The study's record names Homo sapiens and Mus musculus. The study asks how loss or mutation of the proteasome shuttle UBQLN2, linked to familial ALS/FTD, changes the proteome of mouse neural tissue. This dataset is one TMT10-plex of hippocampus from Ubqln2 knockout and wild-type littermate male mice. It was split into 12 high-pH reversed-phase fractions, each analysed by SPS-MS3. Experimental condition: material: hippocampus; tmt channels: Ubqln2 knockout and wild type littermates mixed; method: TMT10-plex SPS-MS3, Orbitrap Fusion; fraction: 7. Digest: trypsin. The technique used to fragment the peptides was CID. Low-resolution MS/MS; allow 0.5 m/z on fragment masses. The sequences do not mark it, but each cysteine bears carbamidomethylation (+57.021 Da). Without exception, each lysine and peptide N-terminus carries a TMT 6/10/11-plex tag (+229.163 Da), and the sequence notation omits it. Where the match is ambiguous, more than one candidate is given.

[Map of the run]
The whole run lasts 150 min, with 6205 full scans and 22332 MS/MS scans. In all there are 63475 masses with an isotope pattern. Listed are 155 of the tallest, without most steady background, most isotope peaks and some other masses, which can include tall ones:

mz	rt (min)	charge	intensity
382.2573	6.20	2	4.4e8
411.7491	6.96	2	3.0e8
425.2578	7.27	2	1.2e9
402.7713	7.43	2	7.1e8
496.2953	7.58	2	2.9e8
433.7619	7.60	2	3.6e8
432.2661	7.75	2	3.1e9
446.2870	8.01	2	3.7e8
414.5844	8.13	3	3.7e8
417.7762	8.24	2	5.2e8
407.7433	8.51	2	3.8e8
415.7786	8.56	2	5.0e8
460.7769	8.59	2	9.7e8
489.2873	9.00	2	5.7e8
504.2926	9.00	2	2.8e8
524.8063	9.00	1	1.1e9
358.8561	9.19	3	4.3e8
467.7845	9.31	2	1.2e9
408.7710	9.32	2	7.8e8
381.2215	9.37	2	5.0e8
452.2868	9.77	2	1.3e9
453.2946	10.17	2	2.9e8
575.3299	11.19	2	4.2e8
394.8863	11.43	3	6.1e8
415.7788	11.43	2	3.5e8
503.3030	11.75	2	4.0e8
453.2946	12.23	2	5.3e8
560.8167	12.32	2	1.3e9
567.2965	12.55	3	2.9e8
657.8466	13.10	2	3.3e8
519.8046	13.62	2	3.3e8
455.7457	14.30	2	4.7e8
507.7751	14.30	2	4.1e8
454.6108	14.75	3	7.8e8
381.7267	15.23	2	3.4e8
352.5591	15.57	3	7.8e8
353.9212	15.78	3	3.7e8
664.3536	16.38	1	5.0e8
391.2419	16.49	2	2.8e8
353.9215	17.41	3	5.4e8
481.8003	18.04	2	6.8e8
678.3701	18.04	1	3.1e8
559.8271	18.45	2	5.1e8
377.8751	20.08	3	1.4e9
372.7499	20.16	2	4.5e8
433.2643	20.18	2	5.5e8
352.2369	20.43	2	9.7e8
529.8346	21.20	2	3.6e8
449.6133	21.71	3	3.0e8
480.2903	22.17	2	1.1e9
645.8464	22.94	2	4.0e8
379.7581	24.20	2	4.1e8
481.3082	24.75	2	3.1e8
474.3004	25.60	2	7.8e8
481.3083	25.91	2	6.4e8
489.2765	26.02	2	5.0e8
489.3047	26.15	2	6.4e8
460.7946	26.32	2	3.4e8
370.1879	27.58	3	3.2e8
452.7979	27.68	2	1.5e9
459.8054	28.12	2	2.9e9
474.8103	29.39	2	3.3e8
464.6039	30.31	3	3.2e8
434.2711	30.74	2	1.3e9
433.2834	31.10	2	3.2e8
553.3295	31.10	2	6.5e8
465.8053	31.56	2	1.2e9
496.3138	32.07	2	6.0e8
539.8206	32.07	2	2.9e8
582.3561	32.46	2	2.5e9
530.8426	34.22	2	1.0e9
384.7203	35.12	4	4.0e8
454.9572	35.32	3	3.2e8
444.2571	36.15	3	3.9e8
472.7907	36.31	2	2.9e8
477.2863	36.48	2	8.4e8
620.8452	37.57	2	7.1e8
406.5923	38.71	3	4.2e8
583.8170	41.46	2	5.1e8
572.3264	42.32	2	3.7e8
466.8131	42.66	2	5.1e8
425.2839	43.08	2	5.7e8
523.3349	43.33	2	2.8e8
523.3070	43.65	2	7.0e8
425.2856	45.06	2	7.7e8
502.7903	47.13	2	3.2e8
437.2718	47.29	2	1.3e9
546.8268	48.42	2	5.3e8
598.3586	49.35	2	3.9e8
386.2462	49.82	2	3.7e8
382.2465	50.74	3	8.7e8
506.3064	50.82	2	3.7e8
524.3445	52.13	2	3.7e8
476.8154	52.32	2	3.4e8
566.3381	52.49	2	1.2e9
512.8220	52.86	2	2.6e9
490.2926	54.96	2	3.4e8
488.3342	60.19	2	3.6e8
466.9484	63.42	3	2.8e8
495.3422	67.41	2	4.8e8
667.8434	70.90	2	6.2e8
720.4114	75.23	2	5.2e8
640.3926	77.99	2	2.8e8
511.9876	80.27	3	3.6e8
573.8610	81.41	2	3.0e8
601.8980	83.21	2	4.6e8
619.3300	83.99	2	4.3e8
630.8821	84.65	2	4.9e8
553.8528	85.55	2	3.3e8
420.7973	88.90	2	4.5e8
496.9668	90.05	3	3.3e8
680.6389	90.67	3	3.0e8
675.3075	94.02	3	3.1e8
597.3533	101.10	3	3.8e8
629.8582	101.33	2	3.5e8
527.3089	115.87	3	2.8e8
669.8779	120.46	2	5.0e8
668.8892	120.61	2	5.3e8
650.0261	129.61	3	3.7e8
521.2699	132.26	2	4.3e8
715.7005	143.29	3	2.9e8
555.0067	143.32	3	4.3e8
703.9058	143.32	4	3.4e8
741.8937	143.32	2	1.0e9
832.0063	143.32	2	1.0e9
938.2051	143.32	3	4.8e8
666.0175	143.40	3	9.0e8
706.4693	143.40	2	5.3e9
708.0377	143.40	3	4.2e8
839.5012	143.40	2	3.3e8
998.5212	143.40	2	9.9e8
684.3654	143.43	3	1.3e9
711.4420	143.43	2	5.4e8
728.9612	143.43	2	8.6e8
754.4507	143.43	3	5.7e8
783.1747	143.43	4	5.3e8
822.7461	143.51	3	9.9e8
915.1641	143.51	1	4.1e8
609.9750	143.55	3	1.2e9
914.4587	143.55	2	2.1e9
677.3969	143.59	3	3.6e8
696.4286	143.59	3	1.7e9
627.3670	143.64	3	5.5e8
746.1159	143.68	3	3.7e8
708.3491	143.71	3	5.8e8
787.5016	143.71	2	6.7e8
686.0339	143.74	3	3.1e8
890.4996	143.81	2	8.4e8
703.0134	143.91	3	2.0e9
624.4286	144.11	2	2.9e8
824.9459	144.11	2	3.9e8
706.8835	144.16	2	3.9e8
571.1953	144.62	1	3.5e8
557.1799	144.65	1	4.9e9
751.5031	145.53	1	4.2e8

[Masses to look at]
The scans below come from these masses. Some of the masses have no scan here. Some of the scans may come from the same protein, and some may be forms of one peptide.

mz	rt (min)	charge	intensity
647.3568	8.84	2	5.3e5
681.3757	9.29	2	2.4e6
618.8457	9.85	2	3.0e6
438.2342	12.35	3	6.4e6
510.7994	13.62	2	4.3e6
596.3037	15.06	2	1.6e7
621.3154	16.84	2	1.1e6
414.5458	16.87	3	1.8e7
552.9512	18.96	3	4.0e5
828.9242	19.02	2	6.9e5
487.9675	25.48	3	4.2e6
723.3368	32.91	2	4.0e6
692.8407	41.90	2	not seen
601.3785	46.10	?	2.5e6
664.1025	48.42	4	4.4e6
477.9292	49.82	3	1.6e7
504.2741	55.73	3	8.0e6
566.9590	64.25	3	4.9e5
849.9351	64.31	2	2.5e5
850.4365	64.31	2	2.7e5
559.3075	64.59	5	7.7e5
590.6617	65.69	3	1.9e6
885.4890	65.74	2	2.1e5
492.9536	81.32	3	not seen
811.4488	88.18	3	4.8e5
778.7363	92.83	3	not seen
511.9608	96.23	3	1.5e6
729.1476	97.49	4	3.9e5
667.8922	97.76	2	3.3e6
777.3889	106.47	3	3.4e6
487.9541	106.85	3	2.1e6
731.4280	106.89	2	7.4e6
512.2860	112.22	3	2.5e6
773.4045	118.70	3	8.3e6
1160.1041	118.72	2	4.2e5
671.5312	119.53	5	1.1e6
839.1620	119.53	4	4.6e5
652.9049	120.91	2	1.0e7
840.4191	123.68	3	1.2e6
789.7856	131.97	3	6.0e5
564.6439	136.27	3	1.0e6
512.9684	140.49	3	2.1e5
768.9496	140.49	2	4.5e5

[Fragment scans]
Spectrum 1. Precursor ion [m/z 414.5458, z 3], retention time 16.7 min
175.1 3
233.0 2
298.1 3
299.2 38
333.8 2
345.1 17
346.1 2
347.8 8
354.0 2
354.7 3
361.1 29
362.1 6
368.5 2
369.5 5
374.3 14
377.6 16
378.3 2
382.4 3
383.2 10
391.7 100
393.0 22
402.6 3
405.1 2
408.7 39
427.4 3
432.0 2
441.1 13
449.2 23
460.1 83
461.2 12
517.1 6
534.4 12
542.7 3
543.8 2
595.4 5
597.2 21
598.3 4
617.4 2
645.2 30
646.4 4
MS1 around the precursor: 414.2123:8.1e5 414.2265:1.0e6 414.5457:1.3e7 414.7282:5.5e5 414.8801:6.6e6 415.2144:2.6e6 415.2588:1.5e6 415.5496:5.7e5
Suggested sequence: DDGQHVWR [confident, 99%]
Source protein: Diacylglycerol kinase beta (Dgkb, Q6NS52)
Fragment matches: 175.1 y1 | 299.2 y4++ | 345.1 b1 | 361.1 y2 | 362.1 y2 13C | 391.7 b5++ or y6++ | 408.7 precursor-H2O+++ | 441.1 b6++ | 449.2 y7++ | 460.1 y3 or b2 | 517.1 b3 | 534.4 b7++ | 597.2 y4 | 598.3 y4 13C | 645.2 b4 | 646.4 b4 13C

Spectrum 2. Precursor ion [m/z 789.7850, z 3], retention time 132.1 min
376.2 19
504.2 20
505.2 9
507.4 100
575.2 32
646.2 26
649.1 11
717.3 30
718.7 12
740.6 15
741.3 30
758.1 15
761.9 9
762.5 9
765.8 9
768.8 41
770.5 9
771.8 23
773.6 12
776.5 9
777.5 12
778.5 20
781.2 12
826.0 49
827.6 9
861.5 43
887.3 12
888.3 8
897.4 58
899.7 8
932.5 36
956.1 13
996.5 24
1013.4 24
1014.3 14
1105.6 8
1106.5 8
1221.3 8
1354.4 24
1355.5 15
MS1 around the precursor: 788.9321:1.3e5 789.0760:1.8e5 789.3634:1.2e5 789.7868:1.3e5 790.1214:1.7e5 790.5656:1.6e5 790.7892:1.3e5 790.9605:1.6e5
Suggested sequence: LRDGNLDPGELAVAAAAQK [fairly confident, 90%]
Source protein: Valine--tRNA ligase, mitochondrial (Vars2, Q3U2A8)
Fragment matches: 376.2 y1 | 504.2 y2 | 507.4 b7++ | 575.2 y3 | 646.2 y4 | 649.1 b10++ | 717.3 y5 | 741.3 b12++ | 826.0 b14++ | 861.5 b15++ | 887.3 y7 | 888.3 y7 13C | 897.4 b16++ | 932.5 b17++ | 996.5 b18++ | 1013.4 b7 | 1014.3 b7 13C

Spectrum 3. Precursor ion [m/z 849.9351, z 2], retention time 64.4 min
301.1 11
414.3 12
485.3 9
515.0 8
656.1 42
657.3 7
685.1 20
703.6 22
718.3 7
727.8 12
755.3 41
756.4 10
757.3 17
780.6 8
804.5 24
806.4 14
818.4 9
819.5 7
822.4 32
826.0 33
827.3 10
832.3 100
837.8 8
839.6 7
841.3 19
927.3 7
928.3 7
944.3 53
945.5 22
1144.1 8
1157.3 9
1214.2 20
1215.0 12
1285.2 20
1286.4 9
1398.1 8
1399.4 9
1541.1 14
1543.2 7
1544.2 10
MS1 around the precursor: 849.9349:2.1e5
Suggested sequence: ALAGNVPCSPCPAR [fairly confident, 90%]
Source protein: Ephrin type-B receptor 6 (Ephb6, O08644)
Fragment matches: 301.1 b1 | 414.3 b2 | 485.3 b3 | 656.1 b5 | 657.3 b5 13C | 755.3 b6 | 756.4 b6 13C | 927.3 y8-NH3 | 944.3 y8 | 945.5 y8 13C | 1157.3 y10 | 1214.2 y11 | 1215.0 y11 13C | 1285.2 y12

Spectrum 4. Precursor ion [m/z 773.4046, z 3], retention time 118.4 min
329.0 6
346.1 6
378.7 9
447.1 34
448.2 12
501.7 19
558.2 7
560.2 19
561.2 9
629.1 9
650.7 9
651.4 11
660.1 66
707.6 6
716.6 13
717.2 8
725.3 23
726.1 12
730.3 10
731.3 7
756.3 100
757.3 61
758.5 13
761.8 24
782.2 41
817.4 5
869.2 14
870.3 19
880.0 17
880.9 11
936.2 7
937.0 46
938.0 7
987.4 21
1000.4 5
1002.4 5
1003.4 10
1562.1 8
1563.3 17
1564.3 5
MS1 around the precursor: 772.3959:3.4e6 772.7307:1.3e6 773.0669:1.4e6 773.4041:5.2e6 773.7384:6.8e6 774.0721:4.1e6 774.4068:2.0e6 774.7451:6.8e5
Suggested sequence: VTQATSNASNDMLPVITGNR [confident, 99%]
Source protein: a variant or close relative of Inositol polyphosphate-4-phosphatase type I A (Inpp4a, Q9EPW0)
Fragment matches: 346.1 y3 | 378.7 y7++ | 447.1 y4 | 448.2 y4 13C | 501.7 b8++ | 560.2 y5 | 561.2 y5 13C | 660.1 b11++ | 725.3 b12++ | 730.3 b5 | 756.3 y7 | 757.3 y7 13C | 782.2 b13++ | 817.4 b6 | 880.0 b15++ | 987.4 b17++ | 1000.4 y9 | 1002.4 b8

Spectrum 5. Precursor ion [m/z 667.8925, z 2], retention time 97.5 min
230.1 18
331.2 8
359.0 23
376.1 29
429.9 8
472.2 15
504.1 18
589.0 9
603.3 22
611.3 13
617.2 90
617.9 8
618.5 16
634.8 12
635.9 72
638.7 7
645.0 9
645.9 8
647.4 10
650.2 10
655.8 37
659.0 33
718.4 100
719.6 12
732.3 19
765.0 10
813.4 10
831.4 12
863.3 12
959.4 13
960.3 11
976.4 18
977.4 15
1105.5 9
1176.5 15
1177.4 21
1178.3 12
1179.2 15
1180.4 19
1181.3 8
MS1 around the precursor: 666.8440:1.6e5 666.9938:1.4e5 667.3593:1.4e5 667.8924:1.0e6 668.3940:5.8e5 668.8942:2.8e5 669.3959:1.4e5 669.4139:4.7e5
Suggested sequence: ELMDLQK [confident, 99%]
Source protein: Ryanodine receptor 2 (Ryr2, E9Q401)
Fragment matches: 331.2 a1 | 359.0 b1 | 376.1 y1 | 472.2 b2 | 504.1 y2 | 603.3 b3 | 617.2 y3 | 659.0 precursor-H2O++ | 718.4 b4 | 732.3 y4 | 813.4 b5-H2O | 831.4 b5 | 863.3 y5 | 959.4 b6 | 976.4 y6

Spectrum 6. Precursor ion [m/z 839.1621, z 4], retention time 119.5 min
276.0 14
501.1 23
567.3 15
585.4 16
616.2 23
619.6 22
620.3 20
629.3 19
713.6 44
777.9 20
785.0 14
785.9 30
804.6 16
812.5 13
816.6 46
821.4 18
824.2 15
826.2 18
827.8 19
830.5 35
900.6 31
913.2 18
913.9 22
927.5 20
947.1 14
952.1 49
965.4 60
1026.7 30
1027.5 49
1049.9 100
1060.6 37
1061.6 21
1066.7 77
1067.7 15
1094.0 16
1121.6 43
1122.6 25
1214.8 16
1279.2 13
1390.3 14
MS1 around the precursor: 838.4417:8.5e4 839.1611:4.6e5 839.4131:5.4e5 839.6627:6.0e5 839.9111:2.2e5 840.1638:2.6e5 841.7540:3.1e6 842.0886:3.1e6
Suggested sequence: RDHCQWGSPFSVIEYECKPNETR [confident, 99%]
Source protein: CB1 cannabinoid receptor-interacting protein 1 (Cnrip1, Q5M8N0)
Fragment matches: 276.0 y2 | 567.3 y7++ | 585.4 b7++ | 616.2 y5 | 620.3 b3-H2O | 713.6 y9++ | 777.9 y10++ | 900.6 b13++ | 927.5 y13++ | 952.1 y21+++ | 965.4 b14++ | 1049.9 y15++ | 1060.6 b22+++ | 1121.6 y17++ | 1214.8 y18++

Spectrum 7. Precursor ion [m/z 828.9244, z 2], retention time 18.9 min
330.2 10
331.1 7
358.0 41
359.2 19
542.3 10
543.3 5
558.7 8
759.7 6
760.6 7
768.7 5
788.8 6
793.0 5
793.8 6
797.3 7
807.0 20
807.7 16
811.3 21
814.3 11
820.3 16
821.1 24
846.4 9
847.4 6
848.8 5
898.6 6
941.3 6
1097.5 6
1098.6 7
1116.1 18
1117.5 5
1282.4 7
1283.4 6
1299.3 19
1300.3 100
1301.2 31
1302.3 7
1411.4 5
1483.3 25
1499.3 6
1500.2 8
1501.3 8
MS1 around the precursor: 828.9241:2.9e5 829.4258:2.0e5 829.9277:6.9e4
Suggested sequence: QPSPATSPTPSSDR [fairly confident, 90%]
Source protein: Neuron navigator 3 (Nav3, Q80TN7)
Fragment matches: 330.2 a1 | 358.0 b1 | 542.3 b3 | 811.3 b6 | 846.4 y8 | 898.6 b7 | 1097.5 y11-H2O | 1098.6 y11-NH3 | 1282.4 y13-NH3 | 1283.4 y13-NH3 13C | 1299.3 y13

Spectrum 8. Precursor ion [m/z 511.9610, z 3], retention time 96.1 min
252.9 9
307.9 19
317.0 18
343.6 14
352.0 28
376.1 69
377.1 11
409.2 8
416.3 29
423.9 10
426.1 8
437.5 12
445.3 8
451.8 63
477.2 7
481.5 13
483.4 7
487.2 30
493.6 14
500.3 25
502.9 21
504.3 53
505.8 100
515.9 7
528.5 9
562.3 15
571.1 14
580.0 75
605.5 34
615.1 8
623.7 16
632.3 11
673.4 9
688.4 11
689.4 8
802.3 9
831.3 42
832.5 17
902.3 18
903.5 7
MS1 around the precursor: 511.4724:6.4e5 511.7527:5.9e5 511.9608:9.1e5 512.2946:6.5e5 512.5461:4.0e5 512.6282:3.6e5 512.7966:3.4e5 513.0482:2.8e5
Suggested sequence: LDFPEAQQK [confident, 99%]
Source protein: Zinc finger protein 638 (Znf638, Q61464)
Fragment matches: 352.0 b4++ or y4++ | 376.1 y1 | 377.1 y1 13C | 416.3 b5++ | 451.8 b6++ | 487.2 y2-NH3 | 504.3 y2 | 505.8 precursor-H2O+++ | 515.9 b7++ | 580.0 b8++ | 605.5 b3 | 632.3 y3 | 831.3 b5 | 902.3 b6 | 903.5 b6 13C

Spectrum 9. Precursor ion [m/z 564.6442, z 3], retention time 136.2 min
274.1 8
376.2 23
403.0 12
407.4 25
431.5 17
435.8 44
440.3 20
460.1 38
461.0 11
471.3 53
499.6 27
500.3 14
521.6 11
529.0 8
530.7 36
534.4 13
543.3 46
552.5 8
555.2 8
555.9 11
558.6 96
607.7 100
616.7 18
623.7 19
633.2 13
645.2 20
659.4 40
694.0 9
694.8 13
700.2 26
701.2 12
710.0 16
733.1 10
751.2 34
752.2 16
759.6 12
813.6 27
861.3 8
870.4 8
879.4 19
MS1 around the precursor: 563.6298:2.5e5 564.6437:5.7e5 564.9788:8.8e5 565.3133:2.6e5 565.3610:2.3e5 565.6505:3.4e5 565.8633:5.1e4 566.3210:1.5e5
Suggested sequence: IEEVIGAGSFGEVR [confident, 99%]
Source protein: Ephrin type-B receptor 6 (Ephb6, O08644)
Fragment matches: 274.1 y2 | 376.2 y7++ | 403.0 y3 | 440.3 y9++ | 460.1 y4 | 461.0 y4 13C | 471.3 b7++ | 499.6 b8++ | 534.4 b9-H2O++ | 543.3 b9++ | 558.6 precursor-H2O+++ | 607.7 b10-H2O++ | 616.7 b10++ | 645.2 b11++ | 700.2 b4 | 701.2 b4 13C | 710.0 b12++ | 751.2 y7 | 752.2 y7 13C | 759.6 b13++ | 813.6 b5 | 861.3 y9-H2O | 870.4 b6 | 879.4 y9

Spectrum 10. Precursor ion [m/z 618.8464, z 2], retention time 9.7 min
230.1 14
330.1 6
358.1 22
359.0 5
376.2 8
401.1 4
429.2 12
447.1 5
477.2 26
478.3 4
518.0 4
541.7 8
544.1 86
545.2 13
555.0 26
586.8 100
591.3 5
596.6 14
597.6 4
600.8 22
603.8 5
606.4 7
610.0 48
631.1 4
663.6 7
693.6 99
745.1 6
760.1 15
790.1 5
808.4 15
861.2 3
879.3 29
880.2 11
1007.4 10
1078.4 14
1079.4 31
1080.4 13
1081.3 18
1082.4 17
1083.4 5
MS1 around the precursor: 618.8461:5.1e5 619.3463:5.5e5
Suggested sequence: QADSETK [confident, 99%]
Source protein: Nucleolar RNA helicase 2 (Ddx21, Q9JIK5)
Fragment matches: 330.1 a1 | 358.1 b1 | 359.0 b1 13C | 376.2 y1 | 401.1 a2 | 429.2 b2 | 477.2 y2 | 478.3 y2 13C | 544.1 b3 | 545.2 b3 13C | 606.4 y3 | 610.0 precursor-H2O++ | 631.1 b4 | 760.1 b5 | 808.4 y5 | 879.3 y6 | 880.2 y6 13C

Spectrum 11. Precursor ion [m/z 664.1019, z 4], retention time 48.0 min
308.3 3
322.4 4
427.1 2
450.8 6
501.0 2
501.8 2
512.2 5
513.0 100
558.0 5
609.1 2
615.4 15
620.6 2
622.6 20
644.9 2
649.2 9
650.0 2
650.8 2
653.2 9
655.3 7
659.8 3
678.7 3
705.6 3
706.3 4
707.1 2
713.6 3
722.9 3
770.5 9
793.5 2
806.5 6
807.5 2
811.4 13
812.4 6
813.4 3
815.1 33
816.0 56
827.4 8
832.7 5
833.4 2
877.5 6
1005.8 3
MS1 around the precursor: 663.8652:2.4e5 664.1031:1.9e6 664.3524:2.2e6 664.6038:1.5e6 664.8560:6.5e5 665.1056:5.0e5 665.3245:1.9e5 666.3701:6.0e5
Suggested sequence: RQEGAETLELSADGRPVTTHTR [confident, 99%]
Source protein: Vesicular glutamate transporter 1 (Slc17a7, Q3TXX4)
Fragment matches: 308.3 y5++ | 322.4 b3++ | 450.8 b6++ | 513.0 y9++ | 558.0 b8++ | 615.4 y5 | 622.6 b9++ or y17-H2O+++ | 649.2 y12++ | 659.8 precursor-H2O++++ | 770.5 y14++ | 811.4 y7 | 812.4 y7 13C | 815.1 b13++ | 877.5 y16++

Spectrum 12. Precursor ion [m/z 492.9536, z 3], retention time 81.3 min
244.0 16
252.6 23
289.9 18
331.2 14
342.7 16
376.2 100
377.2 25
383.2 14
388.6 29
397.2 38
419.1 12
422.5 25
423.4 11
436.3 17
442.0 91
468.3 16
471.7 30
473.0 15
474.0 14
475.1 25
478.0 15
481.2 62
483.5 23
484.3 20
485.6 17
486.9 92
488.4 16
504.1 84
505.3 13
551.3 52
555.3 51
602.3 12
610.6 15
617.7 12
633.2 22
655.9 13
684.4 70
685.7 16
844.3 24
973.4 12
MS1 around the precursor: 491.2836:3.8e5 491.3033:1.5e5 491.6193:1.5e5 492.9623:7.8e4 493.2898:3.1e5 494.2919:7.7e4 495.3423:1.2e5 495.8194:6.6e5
Suggested sequence: LVIECEQK [confident, 98%]
Source protein: GA-binding protein alpha chain (Gabpa, Q00422)
Fragment matches: 252.6 y2++ | 342.7 b4++ | 376.2 y1 | 377.2 y1 13C | 397.2 y4++ | 422.5 b5++ | 442.0 b2 | 504.1 y2 | 551.3 b7++ | 555.3 b3 | 633.2 y3 | 684.4 b4 | 844.3 b5 | 973.4 b6

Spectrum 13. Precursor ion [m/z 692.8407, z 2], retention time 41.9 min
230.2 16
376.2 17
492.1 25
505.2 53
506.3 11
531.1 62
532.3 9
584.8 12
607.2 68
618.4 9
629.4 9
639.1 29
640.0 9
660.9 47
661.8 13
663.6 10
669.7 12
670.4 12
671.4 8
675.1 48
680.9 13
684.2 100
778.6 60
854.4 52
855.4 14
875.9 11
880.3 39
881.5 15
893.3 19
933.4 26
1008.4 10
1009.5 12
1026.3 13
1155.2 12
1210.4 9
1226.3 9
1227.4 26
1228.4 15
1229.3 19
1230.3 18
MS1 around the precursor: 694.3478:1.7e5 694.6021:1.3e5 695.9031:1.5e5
Suggested sequence: EGDSMALYNR [confident, 98%]
Source protein: Ryanodine receptor 2 (Ryr2, E9Q401)
Fragment matches: 531.1 b3 | 532.3 b3 13C | 618.4 b4 | 684.2 precursor-H2O++ | 854.4 y7 | 855.4 y7 13C | 933.4 b7 | 1008.4 y9-H2O | 1026.3 y9 | 1210.4 b9

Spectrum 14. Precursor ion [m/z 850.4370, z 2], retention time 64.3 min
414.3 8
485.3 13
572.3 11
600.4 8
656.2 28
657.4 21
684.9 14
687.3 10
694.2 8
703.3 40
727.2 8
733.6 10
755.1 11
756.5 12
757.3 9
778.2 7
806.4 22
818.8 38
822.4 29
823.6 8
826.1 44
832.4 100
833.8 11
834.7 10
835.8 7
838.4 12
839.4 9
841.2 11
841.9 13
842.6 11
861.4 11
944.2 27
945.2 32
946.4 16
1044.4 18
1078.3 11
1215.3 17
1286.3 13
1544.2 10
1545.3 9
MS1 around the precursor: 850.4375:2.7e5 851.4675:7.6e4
Suggested sequence: ALAGNVPCSPCPAR via the M+1 peak [leaning, 80%] or other [doubtful, 20%]
Source protein: Ephrin type-B receptor 6 (Ephb6, O08644), if the peptide is right
Fragment matches: 414.3 b2 | 485.3 b3 | 600.4 y5 | 656.2 b5 | 687.3 y6 | 727.2 a6 | 755.1 b6 | 944.2 y8

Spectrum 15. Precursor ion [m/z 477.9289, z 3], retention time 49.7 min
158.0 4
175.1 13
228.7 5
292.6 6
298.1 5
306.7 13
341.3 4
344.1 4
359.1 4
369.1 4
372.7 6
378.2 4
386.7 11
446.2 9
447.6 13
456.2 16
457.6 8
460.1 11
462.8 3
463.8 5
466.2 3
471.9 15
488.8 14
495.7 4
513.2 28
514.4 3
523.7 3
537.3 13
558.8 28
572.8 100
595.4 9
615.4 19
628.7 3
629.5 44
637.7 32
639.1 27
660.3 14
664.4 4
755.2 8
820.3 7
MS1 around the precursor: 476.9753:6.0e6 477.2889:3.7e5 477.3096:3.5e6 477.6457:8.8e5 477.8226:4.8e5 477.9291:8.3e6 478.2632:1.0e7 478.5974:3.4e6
Suggested sequence: RPECFGPALR [confident, 99%]
Source protein: Ryanodine receptor 2 (Ryr2, E9Q401) (or a close relative)
Fragment matches: 158.0 y1-NH3 | 175.1 y1 | 228.7 y4++ | 306.7 b3++ | 359.1 y3 | 386.7 b4++ | 456.2 y4 | 460.1 b5++ | 471.9 precursor-H2O+++ | 488.8 b6++ | 513.2 y5 | 514.4 y5 13C | 523.7 y9++ | 537.3 b7++ | 572.8 b8++ | 595.4 b3-NH3 | 629.5 b9++ | 660.3 y6 | 755.2 b4-NH3 | 820.3 y7

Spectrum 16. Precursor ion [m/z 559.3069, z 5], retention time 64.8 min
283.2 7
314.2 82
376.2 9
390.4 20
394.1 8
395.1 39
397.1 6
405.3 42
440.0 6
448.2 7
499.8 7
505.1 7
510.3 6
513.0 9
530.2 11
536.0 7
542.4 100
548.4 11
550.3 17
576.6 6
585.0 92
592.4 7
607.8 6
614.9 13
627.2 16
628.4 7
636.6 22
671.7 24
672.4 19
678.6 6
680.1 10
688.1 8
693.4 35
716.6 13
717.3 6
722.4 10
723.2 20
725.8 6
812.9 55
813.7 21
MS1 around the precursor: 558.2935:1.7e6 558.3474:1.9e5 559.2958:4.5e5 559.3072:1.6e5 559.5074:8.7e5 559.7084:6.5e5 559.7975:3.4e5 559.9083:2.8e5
Suggested sequence: TPPQRPPPQGGPGQPQGMQPPGK [fairly confident, 90%]
Source protein: Synapsin-2 (Syn2, Q64332)
Fragment matches: 314.2 y4++ | 376.2 y1 | 405.3 b5++ | 530.2 y3 | 585.0 y9++ | 614.9 b9++ | 627.2 y4 | 671.7 b11++ | 725.8 y12++ | 812.9 b14++

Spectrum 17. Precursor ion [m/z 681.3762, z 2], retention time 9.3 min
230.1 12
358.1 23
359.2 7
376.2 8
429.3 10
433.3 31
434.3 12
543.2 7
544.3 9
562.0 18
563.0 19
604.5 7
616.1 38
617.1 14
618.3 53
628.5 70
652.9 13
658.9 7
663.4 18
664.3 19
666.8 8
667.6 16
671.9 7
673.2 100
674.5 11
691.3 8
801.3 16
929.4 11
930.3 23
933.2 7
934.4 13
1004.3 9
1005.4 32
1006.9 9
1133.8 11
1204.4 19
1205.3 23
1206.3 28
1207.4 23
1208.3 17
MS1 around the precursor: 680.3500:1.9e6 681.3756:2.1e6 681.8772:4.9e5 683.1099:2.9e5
Suggested sequence: QANQEEGK [confident, 99%]
Source protein: Neuron navigator 3 (Nav3, Q80TN7)
Fragment matches: 358.1 b1 | 376.2 y1 | 429.3 b2 | 433.3 y2 | 434.3 y2 13C | 543.2 b3 | 544.3 y3-H2O | 562.0 y3 | 673.2 precursor-NH3++ | 691.3 y4 | 801.3 y5-H2O | 929.4 b6 | 933.2 y6 | 1004.3 y7

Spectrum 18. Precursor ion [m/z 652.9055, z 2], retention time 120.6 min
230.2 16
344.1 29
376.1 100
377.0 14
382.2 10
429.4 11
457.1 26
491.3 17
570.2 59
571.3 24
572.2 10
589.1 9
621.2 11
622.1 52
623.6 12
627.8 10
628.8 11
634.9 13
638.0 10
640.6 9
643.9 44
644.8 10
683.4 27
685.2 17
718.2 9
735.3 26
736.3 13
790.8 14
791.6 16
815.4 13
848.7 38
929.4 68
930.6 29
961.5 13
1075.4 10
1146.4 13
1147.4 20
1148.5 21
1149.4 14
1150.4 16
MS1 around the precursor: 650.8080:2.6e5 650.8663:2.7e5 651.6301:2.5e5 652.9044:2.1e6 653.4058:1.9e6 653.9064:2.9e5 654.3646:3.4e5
Suggested sequence: NLLLMDK [confident, 99%]
Source protein: Ryanodine receptor 2 (Ryr2, E9Q401)
Fragment matches: 344.1 b1 | 376.1 y1 | 377.0 y1 13C | 457.1 b2 | 491.3 y2 | 570.2 b3 | 571.3 b3 13C | 622.1 y3 | 643.9 precursor-H2O++ | 683.4 b4 | 735.3 y4 | 736.3 y4 13C | 848.7 y5 | 929.4 b6 | 930.6 b6 13C | 961.5 y6

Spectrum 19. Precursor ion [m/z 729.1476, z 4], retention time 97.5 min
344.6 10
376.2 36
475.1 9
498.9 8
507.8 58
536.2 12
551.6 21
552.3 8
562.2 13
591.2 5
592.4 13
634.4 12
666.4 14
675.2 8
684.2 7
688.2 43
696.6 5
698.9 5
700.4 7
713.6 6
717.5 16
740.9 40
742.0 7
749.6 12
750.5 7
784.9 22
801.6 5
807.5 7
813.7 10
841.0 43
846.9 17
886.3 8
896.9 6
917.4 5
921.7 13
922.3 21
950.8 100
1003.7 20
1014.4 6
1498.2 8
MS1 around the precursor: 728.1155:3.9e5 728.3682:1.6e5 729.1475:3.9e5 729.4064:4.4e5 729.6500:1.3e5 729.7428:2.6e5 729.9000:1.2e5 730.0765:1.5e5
Suggested sequence: EVSEAKPEASLGDAGPPEESVK [fairly confident, 90%]
Source protein: Eukaryotic peptide chain release factor GTP-binding subunit ERF3B (Gspt2, Q149F3)
Fragment matches: 376.2 y1 | 475.1 y2 | 507.8 y7++ | 536.2 y8++ | 551.6 b6++ | 562.2 y3 | 700.4 b9++ | 886.3 b13++ | 917.4 y6 | 922.3 b14++ | 950.8 b15++ | 1014.4 y7

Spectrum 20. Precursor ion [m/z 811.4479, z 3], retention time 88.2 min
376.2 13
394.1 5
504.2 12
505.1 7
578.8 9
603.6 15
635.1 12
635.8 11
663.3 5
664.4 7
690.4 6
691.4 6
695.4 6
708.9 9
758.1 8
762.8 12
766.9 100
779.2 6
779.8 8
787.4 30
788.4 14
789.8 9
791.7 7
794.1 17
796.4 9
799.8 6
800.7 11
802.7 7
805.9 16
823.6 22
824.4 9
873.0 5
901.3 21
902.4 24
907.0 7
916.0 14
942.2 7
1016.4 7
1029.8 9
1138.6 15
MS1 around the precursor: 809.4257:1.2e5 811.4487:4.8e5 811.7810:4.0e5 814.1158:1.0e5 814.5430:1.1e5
Suggested sequence: QRPVSSTGINFDNPSVQK [confident, 99%]
Source protein: Nuclear receptor coactivator 5 (Ncoa5, Q91W39)
Fragment matches: 376.2 y1 | 394.1 y5++ | 504.2 y2 | 578.8 b9++ | 635.1 b10++ | 690.4 y4 | 708.9 b11++ | 787.4 y5 | 788.4 y5 13C | 823.6 b13++ | 902.4 y15-H2O++ | 916.0 b15++ | 1016.4 y7 | 1138.6 b9-NH3

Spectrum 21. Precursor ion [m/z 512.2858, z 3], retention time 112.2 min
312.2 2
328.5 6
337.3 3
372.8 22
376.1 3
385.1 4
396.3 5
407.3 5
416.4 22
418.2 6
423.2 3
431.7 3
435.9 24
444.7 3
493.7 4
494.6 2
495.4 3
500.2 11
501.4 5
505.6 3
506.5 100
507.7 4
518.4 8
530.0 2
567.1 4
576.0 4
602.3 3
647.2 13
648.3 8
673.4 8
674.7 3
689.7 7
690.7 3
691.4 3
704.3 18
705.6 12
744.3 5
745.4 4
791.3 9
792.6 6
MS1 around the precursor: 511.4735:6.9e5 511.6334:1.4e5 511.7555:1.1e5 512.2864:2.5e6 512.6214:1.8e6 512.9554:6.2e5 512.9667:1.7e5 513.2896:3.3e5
Suggested sequence: GTITAASGFDPLR [confident, 99%]
Source protein: Annexin A11 (Anxa11, P97384)
Fragment matches: 372.8 b6++ | 385.1 y3 | 416.4 b7++ | 431.7 y8++ | 444.7 b8++ | 500.2 y4 | 506.5 precursor-H2O+++ | 518.4 b9++ | 602.3 b4 | 647.2 y5 | 673.4 b5 | 704.3 y6 | 744.3 b6 | 791.3 y7

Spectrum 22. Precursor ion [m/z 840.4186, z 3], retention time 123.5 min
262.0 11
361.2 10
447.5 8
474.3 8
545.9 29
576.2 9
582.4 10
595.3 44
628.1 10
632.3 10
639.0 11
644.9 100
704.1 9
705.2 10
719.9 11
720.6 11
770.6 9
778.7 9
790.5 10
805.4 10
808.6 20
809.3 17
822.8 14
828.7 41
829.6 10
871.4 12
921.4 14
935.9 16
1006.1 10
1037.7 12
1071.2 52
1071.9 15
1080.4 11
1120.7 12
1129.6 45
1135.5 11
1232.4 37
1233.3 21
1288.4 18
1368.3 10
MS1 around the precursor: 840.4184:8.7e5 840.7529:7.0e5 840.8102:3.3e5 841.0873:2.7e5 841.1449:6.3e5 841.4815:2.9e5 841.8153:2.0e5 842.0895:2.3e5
Suggested sequence: TQDAGTYQCIATNSFGTIVSR [fairly confident, 90%]
Source protein: Contactin-4 (Cntn4, Q69Z26)
Fragment matches: 262.0 y2 | 361.2 y3 | 474.3 y4 | 632.3 y6 | 719.9 b11++ | 770.6 b12++ | 1071.2 b18-H2O++ | 1080.4 b18++ | 1120.7 b19-H2O++ | 1129.6 b19++ | 1135.5 y11-NH3

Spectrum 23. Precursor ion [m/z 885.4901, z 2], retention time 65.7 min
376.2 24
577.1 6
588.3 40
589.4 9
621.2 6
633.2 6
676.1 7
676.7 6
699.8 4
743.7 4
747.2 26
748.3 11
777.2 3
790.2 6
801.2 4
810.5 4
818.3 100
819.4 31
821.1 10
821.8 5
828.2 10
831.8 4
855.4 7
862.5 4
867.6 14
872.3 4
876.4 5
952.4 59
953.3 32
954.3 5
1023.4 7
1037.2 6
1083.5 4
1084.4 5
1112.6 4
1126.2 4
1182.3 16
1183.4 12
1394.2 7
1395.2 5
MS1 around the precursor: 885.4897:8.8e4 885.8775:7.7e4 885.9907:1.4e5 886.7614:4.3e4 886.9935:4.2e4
Suggested sequence: STEEAAPPAVPDK [confident, 99%]
Source protein: Nuclear pore complex protein Nup214 (Nup214, Q80U93)
Fragment matches: 376.2 y1 | 588.3 y3 | 589.4 y3 13C | 676.1 b4 | 676.7 y11++ | 747.2 b5 | 748.3 b5 13C | 790.2 a6 | 818.3 b6 | 819.4 b6 13C | 855.4 y6 | 876.4 precursor-H2O++ | 952.4 y7 | 953.3 y7 13C | 1023.4 y8 | 1083.5 b9 | 1182.3 b10 | 1183.4 b10 13C

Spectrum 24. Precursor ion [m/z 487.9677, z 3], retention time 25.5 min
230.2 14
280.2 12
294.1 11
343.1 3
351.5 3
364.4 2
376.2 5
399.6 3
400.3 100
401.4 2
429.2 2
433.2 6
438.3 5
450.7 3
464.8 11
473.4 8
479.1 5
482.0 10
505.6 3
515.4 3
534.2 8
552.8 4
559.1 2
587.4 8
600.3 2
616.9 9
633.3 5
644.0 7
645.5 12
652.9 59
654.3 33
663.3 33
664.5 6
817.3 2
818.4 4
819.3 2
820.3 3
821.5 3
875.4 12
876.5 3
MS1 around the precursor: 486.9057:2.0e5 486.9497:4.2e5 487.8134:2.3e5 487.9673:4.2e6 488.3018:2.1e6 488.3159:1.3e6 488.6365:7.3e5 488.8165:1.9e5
Suggested sequence: KPDETGK [confident, 99%]
Source protein: Zinc finger protein 638 (Znf638, Q61464) (or a close relative)
Fragment matches: 294.1 b1++ | 376.2 y1 | 400.3 b3++ | 429.2 y6-H2O++ | 433.2 y2 | 438.3 y6++ | 464.8 b4++ | 482.0 precursor-H2O+++ | 515.4 b5++ | 534.2 y3 | 587.4 b1 | 663.3 y4 | 664.5 y4 13C | 875.4 y6 | 876.5 y6 13C

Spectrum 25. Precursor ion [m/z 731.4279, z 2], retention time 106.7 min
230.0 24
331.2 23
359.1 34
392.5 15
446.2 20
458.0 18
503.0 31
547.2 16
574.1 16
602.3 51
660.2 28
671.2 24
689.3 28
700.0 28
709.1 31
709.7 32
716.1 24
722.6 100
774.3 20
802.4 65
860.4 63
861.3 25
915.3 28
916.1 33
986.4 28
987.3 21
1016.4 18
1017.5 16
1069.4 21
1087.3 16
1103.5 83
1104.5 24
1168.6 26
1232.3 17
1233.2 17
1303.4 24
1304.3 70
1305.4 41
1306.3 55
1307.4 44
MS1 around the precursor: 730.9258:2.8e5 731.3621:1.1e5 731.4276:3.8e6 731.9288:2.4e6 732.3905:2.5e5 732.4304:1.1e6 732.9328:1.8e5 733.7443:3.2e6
Suggested sequence: ESGVSLIATVTR [confident, 99%]
Source protein: Dedicator of cytokinesis protein 4 (Dock4, P59764)
Fragment matches: 331.2 a1 | 359.1 b1 | 446.2 b2 | 458.0 y4-H2O | 503.0 b3 | 547.2 y5 | 574.1 a4 | 602.3 b4 | 660.2 y6 | 671.2 b5-H2O | 689.3 b5 | 722.6 precursor-H2O++ | 774.3 a6 | 802.4 b6 | 860.4 y8 | 861.3 y8 13C | 915.3 b7 | 986.4 b8 | 987.3 b8 13C | 1016.4 y10 | 1069.4 b9-H2O | 1087.3 b9 | 1103.5 y11 | 1104.5 y11 13C | 1168.6 b10-H2O

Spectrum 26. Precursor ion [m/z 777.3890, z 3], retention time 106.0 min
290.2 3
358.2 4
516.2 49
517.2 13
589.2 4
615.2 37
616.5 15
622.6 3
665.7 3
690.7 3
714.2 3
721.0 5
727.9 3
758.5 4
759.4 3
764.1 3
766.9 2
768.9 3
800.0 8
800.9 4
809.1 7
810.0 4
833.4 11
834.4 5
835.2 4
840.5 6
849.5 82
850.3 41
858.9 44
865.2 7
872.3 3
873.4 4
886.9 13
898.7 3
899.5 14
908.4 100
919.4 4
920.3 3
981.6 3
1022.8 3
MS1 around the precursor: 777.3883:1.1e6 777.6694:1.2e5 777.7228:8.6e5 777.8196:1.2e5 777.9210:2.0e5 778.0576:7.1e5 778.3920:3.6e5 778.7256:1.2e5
Suggested sequence: QPSGAGLCDITEGTVVPEDR [fairly confident, 90%]
Source protein: Syntaxin-binding protein 5 (Stxbp5, Q8K400)
Fragment matches: 290.2 y2 | 358.2 b1 | 516.2 y4 | 517.2 y4 13C | 615.2 y5 or b10++ | 714.2 y6 | 758.5 b13++ | 800.0 b14-H2O++ | 840.5 b7 | 849.5 b15-H2O++ | 858.9 b15++ | 872.3 y8 | 886.9 y17-NH3++ | 908.4 b16++

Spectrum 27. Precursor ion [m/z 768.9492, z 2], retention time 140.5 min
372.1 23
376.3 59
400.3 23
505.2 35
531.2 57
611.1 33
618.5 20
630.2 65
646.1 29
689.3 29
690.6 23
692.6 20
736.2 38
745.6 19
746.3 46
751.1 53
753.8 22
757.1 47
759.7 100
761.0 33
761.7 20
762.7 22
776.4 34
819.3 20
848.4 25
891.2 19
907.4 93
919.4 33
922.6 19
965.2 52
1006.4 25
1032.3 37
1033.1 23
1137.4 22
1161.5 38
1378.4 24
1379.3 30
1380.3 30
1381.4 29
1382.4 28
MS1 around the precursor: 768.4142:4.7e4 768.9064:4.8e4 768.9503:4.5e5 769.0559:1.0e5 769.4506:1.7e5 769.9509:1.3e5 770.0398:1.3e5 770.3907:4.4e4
Suggested sequence: GLMVMSAIEK [confident, 99%]
Source protein: Iron-sulfur cluster transfer protein NUBPL (Nubpl, Q9CWD8)
Fragment matches: 372.1 a2 | 376.3 y1 | 400.3 b2 | 505.2 y2 | 531.2 b3 | 618.5 y3 | 630.2 b4 | 689.3 y4 | 759.7 precursor-H2O++ | 776.4 y5 | 848.4 b6 | 907.4 y6 | 919.4 b7 | 1006.4 y7 | 1032.3 b8 | 1137.4 y8 | 1161.5 b9

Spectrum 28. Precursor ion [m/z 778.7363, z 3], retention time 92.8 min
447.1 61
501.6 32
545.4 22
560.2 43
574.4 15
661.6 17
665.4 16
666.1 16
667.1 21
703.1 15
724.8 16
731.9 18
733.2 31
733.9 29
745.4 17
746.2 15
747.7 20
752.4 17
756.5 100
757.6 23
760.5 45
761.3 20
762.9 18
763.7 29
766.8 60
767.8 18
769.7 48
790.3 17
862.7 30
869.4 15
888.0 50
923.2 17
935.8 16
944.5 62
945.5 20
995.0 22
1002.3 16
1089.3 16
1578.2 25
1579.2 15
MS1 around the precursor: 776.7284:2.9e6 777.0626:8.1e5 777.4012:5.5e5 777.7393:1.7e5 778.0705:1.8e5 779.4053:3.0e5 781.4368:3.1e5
Relative to scan 4, this peptide measures about 16.00 Da heavier. Recurring here: scan 4's b8, y4, y5 and y7. Moved by the same mass, divided by the ion's charge: scan 4's b12++ to 733.2, b13++ to 790.3, b15++ to 888.0.
Suggested sequence: VTQATSNASNDM(ox)LPVITGNR [fairly confident, 90%]
Source protein: a variant or close relative of Inositol polyphosphate-4-phosphatase type I A (Inpp4a, Q9EPW0)
Fragment matches: 447.1 y4 | 545.4 b9++ | 560.2 y5 | 667.1 y12++ | 733.2 b12++ | 756.5 y7 | 757.6 y7 13C | 790.3 b13++ | 869.4 y8 | 888.0 b15++ | 944.5 b16++ | 1002.3 b8 | 1089.3 b9

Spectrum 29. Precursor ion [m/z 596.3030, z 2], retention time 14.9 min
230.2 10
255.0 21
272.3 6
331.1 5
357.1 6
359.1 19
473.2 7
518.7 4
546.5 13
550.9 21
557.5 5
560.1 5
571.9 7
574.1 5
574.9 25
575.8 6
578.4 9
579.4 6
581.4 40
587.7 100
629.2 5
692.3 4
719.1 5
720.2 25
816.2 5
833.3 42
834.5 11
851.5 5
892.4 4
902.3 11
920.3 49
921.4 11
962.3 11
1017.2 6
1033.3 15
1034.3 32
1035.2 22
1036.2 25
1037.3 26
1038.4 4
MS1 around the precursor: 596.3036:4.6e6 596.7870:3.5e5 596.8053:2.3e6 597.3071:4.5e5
Suggested sequence: ENSCLSPR [confident, 99%]
Source protein: Dedicator of cytokinesis protein 4 (Dock4, P59764)
Fragment matches: 255.0 y2-NH3 | 272.3 y2 | 331.1 a1 | 359.1 y3 or b1 | 473.2 b2 | 560.1 b3 | 587.7 precursor-H2O++ | 719.1 y6 | 720.2 b4 | 833.3 y7 | 834.5 y7 13C | 892.4 a6 | 902.3 b6-H2O | 920.3 b6 | 921.4 b6 13C

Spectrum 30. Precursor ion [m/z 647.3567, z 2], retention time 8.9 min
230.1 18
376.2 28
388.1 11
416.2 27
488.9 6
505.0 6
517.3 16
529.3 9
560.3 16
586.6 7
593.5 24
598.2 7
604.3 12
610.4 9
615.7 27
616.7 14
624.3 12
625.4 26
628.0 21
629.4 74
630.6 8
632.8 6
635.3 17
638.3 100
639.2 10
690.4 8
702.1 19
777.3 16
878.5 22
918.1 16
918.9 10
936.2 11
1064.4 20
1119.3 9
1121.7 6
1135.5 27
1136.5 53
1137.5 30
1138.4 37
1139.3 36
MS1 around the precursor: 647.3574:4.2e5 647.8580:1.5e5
Suggested sequence: GETSGQEK [confident, 98%]
Source protein: E3 ubiquitin-protein ligase RNF213 (Rnf213, E9Q555)
Fragment matches: 376.2 y1 | 388.1 a2 | 416.2 b2 | 505.0 y2 | 517.3 b3 | 604.3 b4 | 638.3 precursor-H2O++ | 690.4 y4 | 777.3 y5 | 878.5 y6

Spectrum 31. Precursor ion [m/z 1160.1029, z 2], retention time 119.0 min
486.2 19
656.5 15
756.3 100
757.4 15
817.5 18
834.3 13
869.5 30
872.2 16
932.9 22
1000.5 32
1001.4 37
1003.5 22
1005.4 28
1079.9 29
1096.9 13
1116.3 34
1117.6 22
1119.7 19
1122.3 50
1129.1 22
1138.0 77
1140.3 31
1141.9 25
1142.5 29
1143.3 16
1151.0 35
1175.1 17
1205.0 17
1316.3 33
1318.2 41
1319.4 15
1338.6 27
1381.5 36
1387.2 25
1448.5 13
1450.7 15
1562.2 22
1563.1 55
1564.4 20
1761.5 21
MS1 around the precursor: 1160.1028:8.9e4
Suggested sequence: VTQATSNASNDMLPVITGNR via the M+1 peak [leaning, 70%] or VTQATSN(deam)ASNDMLPVITGNR [doubtful, 10%] or other [doubtful, 20%]
A deamidated peptide is hard to tell from a heavier isotope of the unmodified one.
Source protein: a variant or close relative of Inositol polyphosphate-4-phosphatase type I A (Inpp4a, Q9EPW0)
Fragment matches, assuming the first: 756.3 y7 | 757.4 y7 13C | 817.5 b6 | 869.5 y8 | 1000.5 y9 | 1316.3 y12

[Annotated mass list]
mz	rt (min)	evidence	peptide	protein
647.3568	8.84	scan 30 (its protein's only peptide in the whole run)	GETSGQEK	Rnf213 (rests on one peptide)
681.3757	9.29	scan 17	QANQEEGK	Nav3
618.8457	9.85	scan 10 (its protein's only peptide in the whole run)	QADSETK	Ddx21 (rests on one peptide)
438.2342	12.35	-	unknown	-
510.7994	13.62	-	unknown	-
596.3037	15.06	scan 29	ENSCLSPR	Dock4
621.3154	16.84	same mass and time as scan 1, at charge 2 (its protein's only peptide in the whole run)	DDGQHVWR	Dgkb (rests on one peptide)
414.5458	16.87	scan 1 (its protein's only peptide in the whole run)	DDGQHVWR	Dgkb (rests on one peptide)
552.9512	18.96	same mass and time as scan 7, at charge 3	QPSPATSPTPSSDR	Nav3
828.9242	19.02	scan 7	QPSPATSPTPSSDR	Nav3
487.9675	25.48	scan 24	KPDETGK	Znf638 (or a close relative)
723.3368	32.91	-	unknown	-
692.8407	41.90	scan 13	EGDSMALYNR	Ryr2
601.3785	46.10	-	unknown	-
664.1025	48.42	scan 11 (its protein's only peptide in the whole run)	RQEGAETLELSADGRPVTTHTR	Slc17a7 (rests on one peptide)
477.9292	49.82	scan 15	RPECFGPALR	Ryr2 (or a close relative)
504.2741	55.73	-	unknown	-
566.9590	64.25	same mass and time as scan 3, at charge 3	ALAGNVPCSPCPAR	Ephb6
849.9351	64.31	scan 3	ALAGNVPCSPCPAR	Ephb6
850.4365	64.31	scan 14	ALAGNVPCSPCPAR via the M+1 peak (uncertain)	Ephb6, if the peptide is right
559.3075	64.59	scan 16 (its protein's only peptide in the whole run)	TPPQRPPPQGGPGQPQGMQPPGK	Syn2 (rests on one peptide)
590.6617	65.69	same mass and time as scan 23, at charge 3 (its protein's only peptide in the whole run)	STEEAAPPAVPDK	Nup214 (rests on one peptide)
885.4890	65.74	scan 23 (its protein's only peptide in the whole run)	STEEAAPPAVPDK	Nup214 (rests on one peptide)
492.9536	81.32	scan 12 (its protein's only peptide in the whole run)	LVIECEQK	Gabpa (rests on one peptide)
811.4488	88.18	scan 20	QRPVSSTGINFDNPSVQK	Ncoa5
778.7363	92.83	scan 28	VTQATSNASNDM(ox)LPVITGNR	a variant or close relative of Inpp4a
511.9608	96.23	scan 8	LDFPEAQQK	Znf638
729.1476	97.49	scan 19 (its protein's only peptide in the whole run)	EVSEAKPEASLGDAGPPEESVK	Gspt2 (rests on one peptide)
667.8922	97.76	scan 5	ELMDLQK	Ryr2
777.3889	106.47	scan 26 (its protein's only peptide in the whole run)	QPSGAGLCDITEGTVVPEDR	Stxbp5 (rests on one peptide)
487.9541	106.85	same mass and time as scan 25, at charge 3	ESGVSLIATVTR	Dock4
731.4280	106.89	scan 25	ESGVSLIATVTR	Dock4
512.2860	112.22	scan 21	GTITAASGFDPLR	Anxa11
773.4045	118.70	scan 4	VTQATSNASNDMLPVITGNR	a variant or close relative of Inpp4a
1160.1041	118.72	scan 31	VTQATSNASNDMLPVITGNR via the M+1 peak (uncertain)	a variant or close relative of Inpp4a
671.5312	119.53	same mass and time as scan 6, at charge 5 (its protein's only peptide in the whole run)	RDHCQWGSPFSVIEYECKPNETR	Cnrip1 (rests on one peptide)
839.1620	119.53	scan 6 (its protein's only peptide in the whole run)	RDHCQWGSPFSVIEYECKPNETR	Cnrip1 (rests on one peptide)
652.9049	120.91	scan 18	NLLLMDK	Ryr2
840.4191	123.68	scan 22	TQDAGTYQCIATNSFGTIVSR	Cntn4
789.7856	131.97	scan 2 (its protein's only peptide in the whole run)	LRDGNLDPGELAVAAAAQK	Vars2 (rests on one peptide)
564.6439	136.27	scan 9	IEEVIGAGSFGEVR	Ephb6
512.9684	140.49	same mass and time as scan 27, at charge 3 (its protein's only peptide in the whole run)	GLMVMSAIEK	Nubpl (rests on one peptide)
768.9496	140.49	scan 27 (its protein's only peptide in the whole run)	GLMVMSAIEK	Nubpl (rests on one peptide)

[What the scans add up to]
- Scans 3 and 9: 2 peptides of Ephrin type-B receptor 6 (Ephb6, O08644). These scans cover residues 319-332 and 665-678 of its 1014 residues. Scan 14 may belong here too.
- Scans 5, 13, 15 and 18: 4 peptides of Ryanodine receptor 2 (Ryr2, E9Q401). These scans cover residues 313-319, 2326-2335, 2793-2802 and 3969-3975 of its 4966 residues. 1 of the peptides could also come from a close relative.
- Scans 7 and 17: 2 peptides of Neuron navigator 3 (Nav3, Q80TN7). These scans cover residues 352-365 and 1437-1444 of its 2359 residues.
- Scans 8 and 24: 2 peptides of Zinc finger protein 638 (Znf638, Q61464). These scans cover residues 87-95 and 1371-1377 of its 1960 residues. 1 of the peptides could also come from a close relative.
- Scans 25 and 29: 2 peptides of Dedicator of cytokinesis protein 4 (Dock4, P59764). These scans cover residues 1155-1166 and 1721-1728 of its 1978 residues.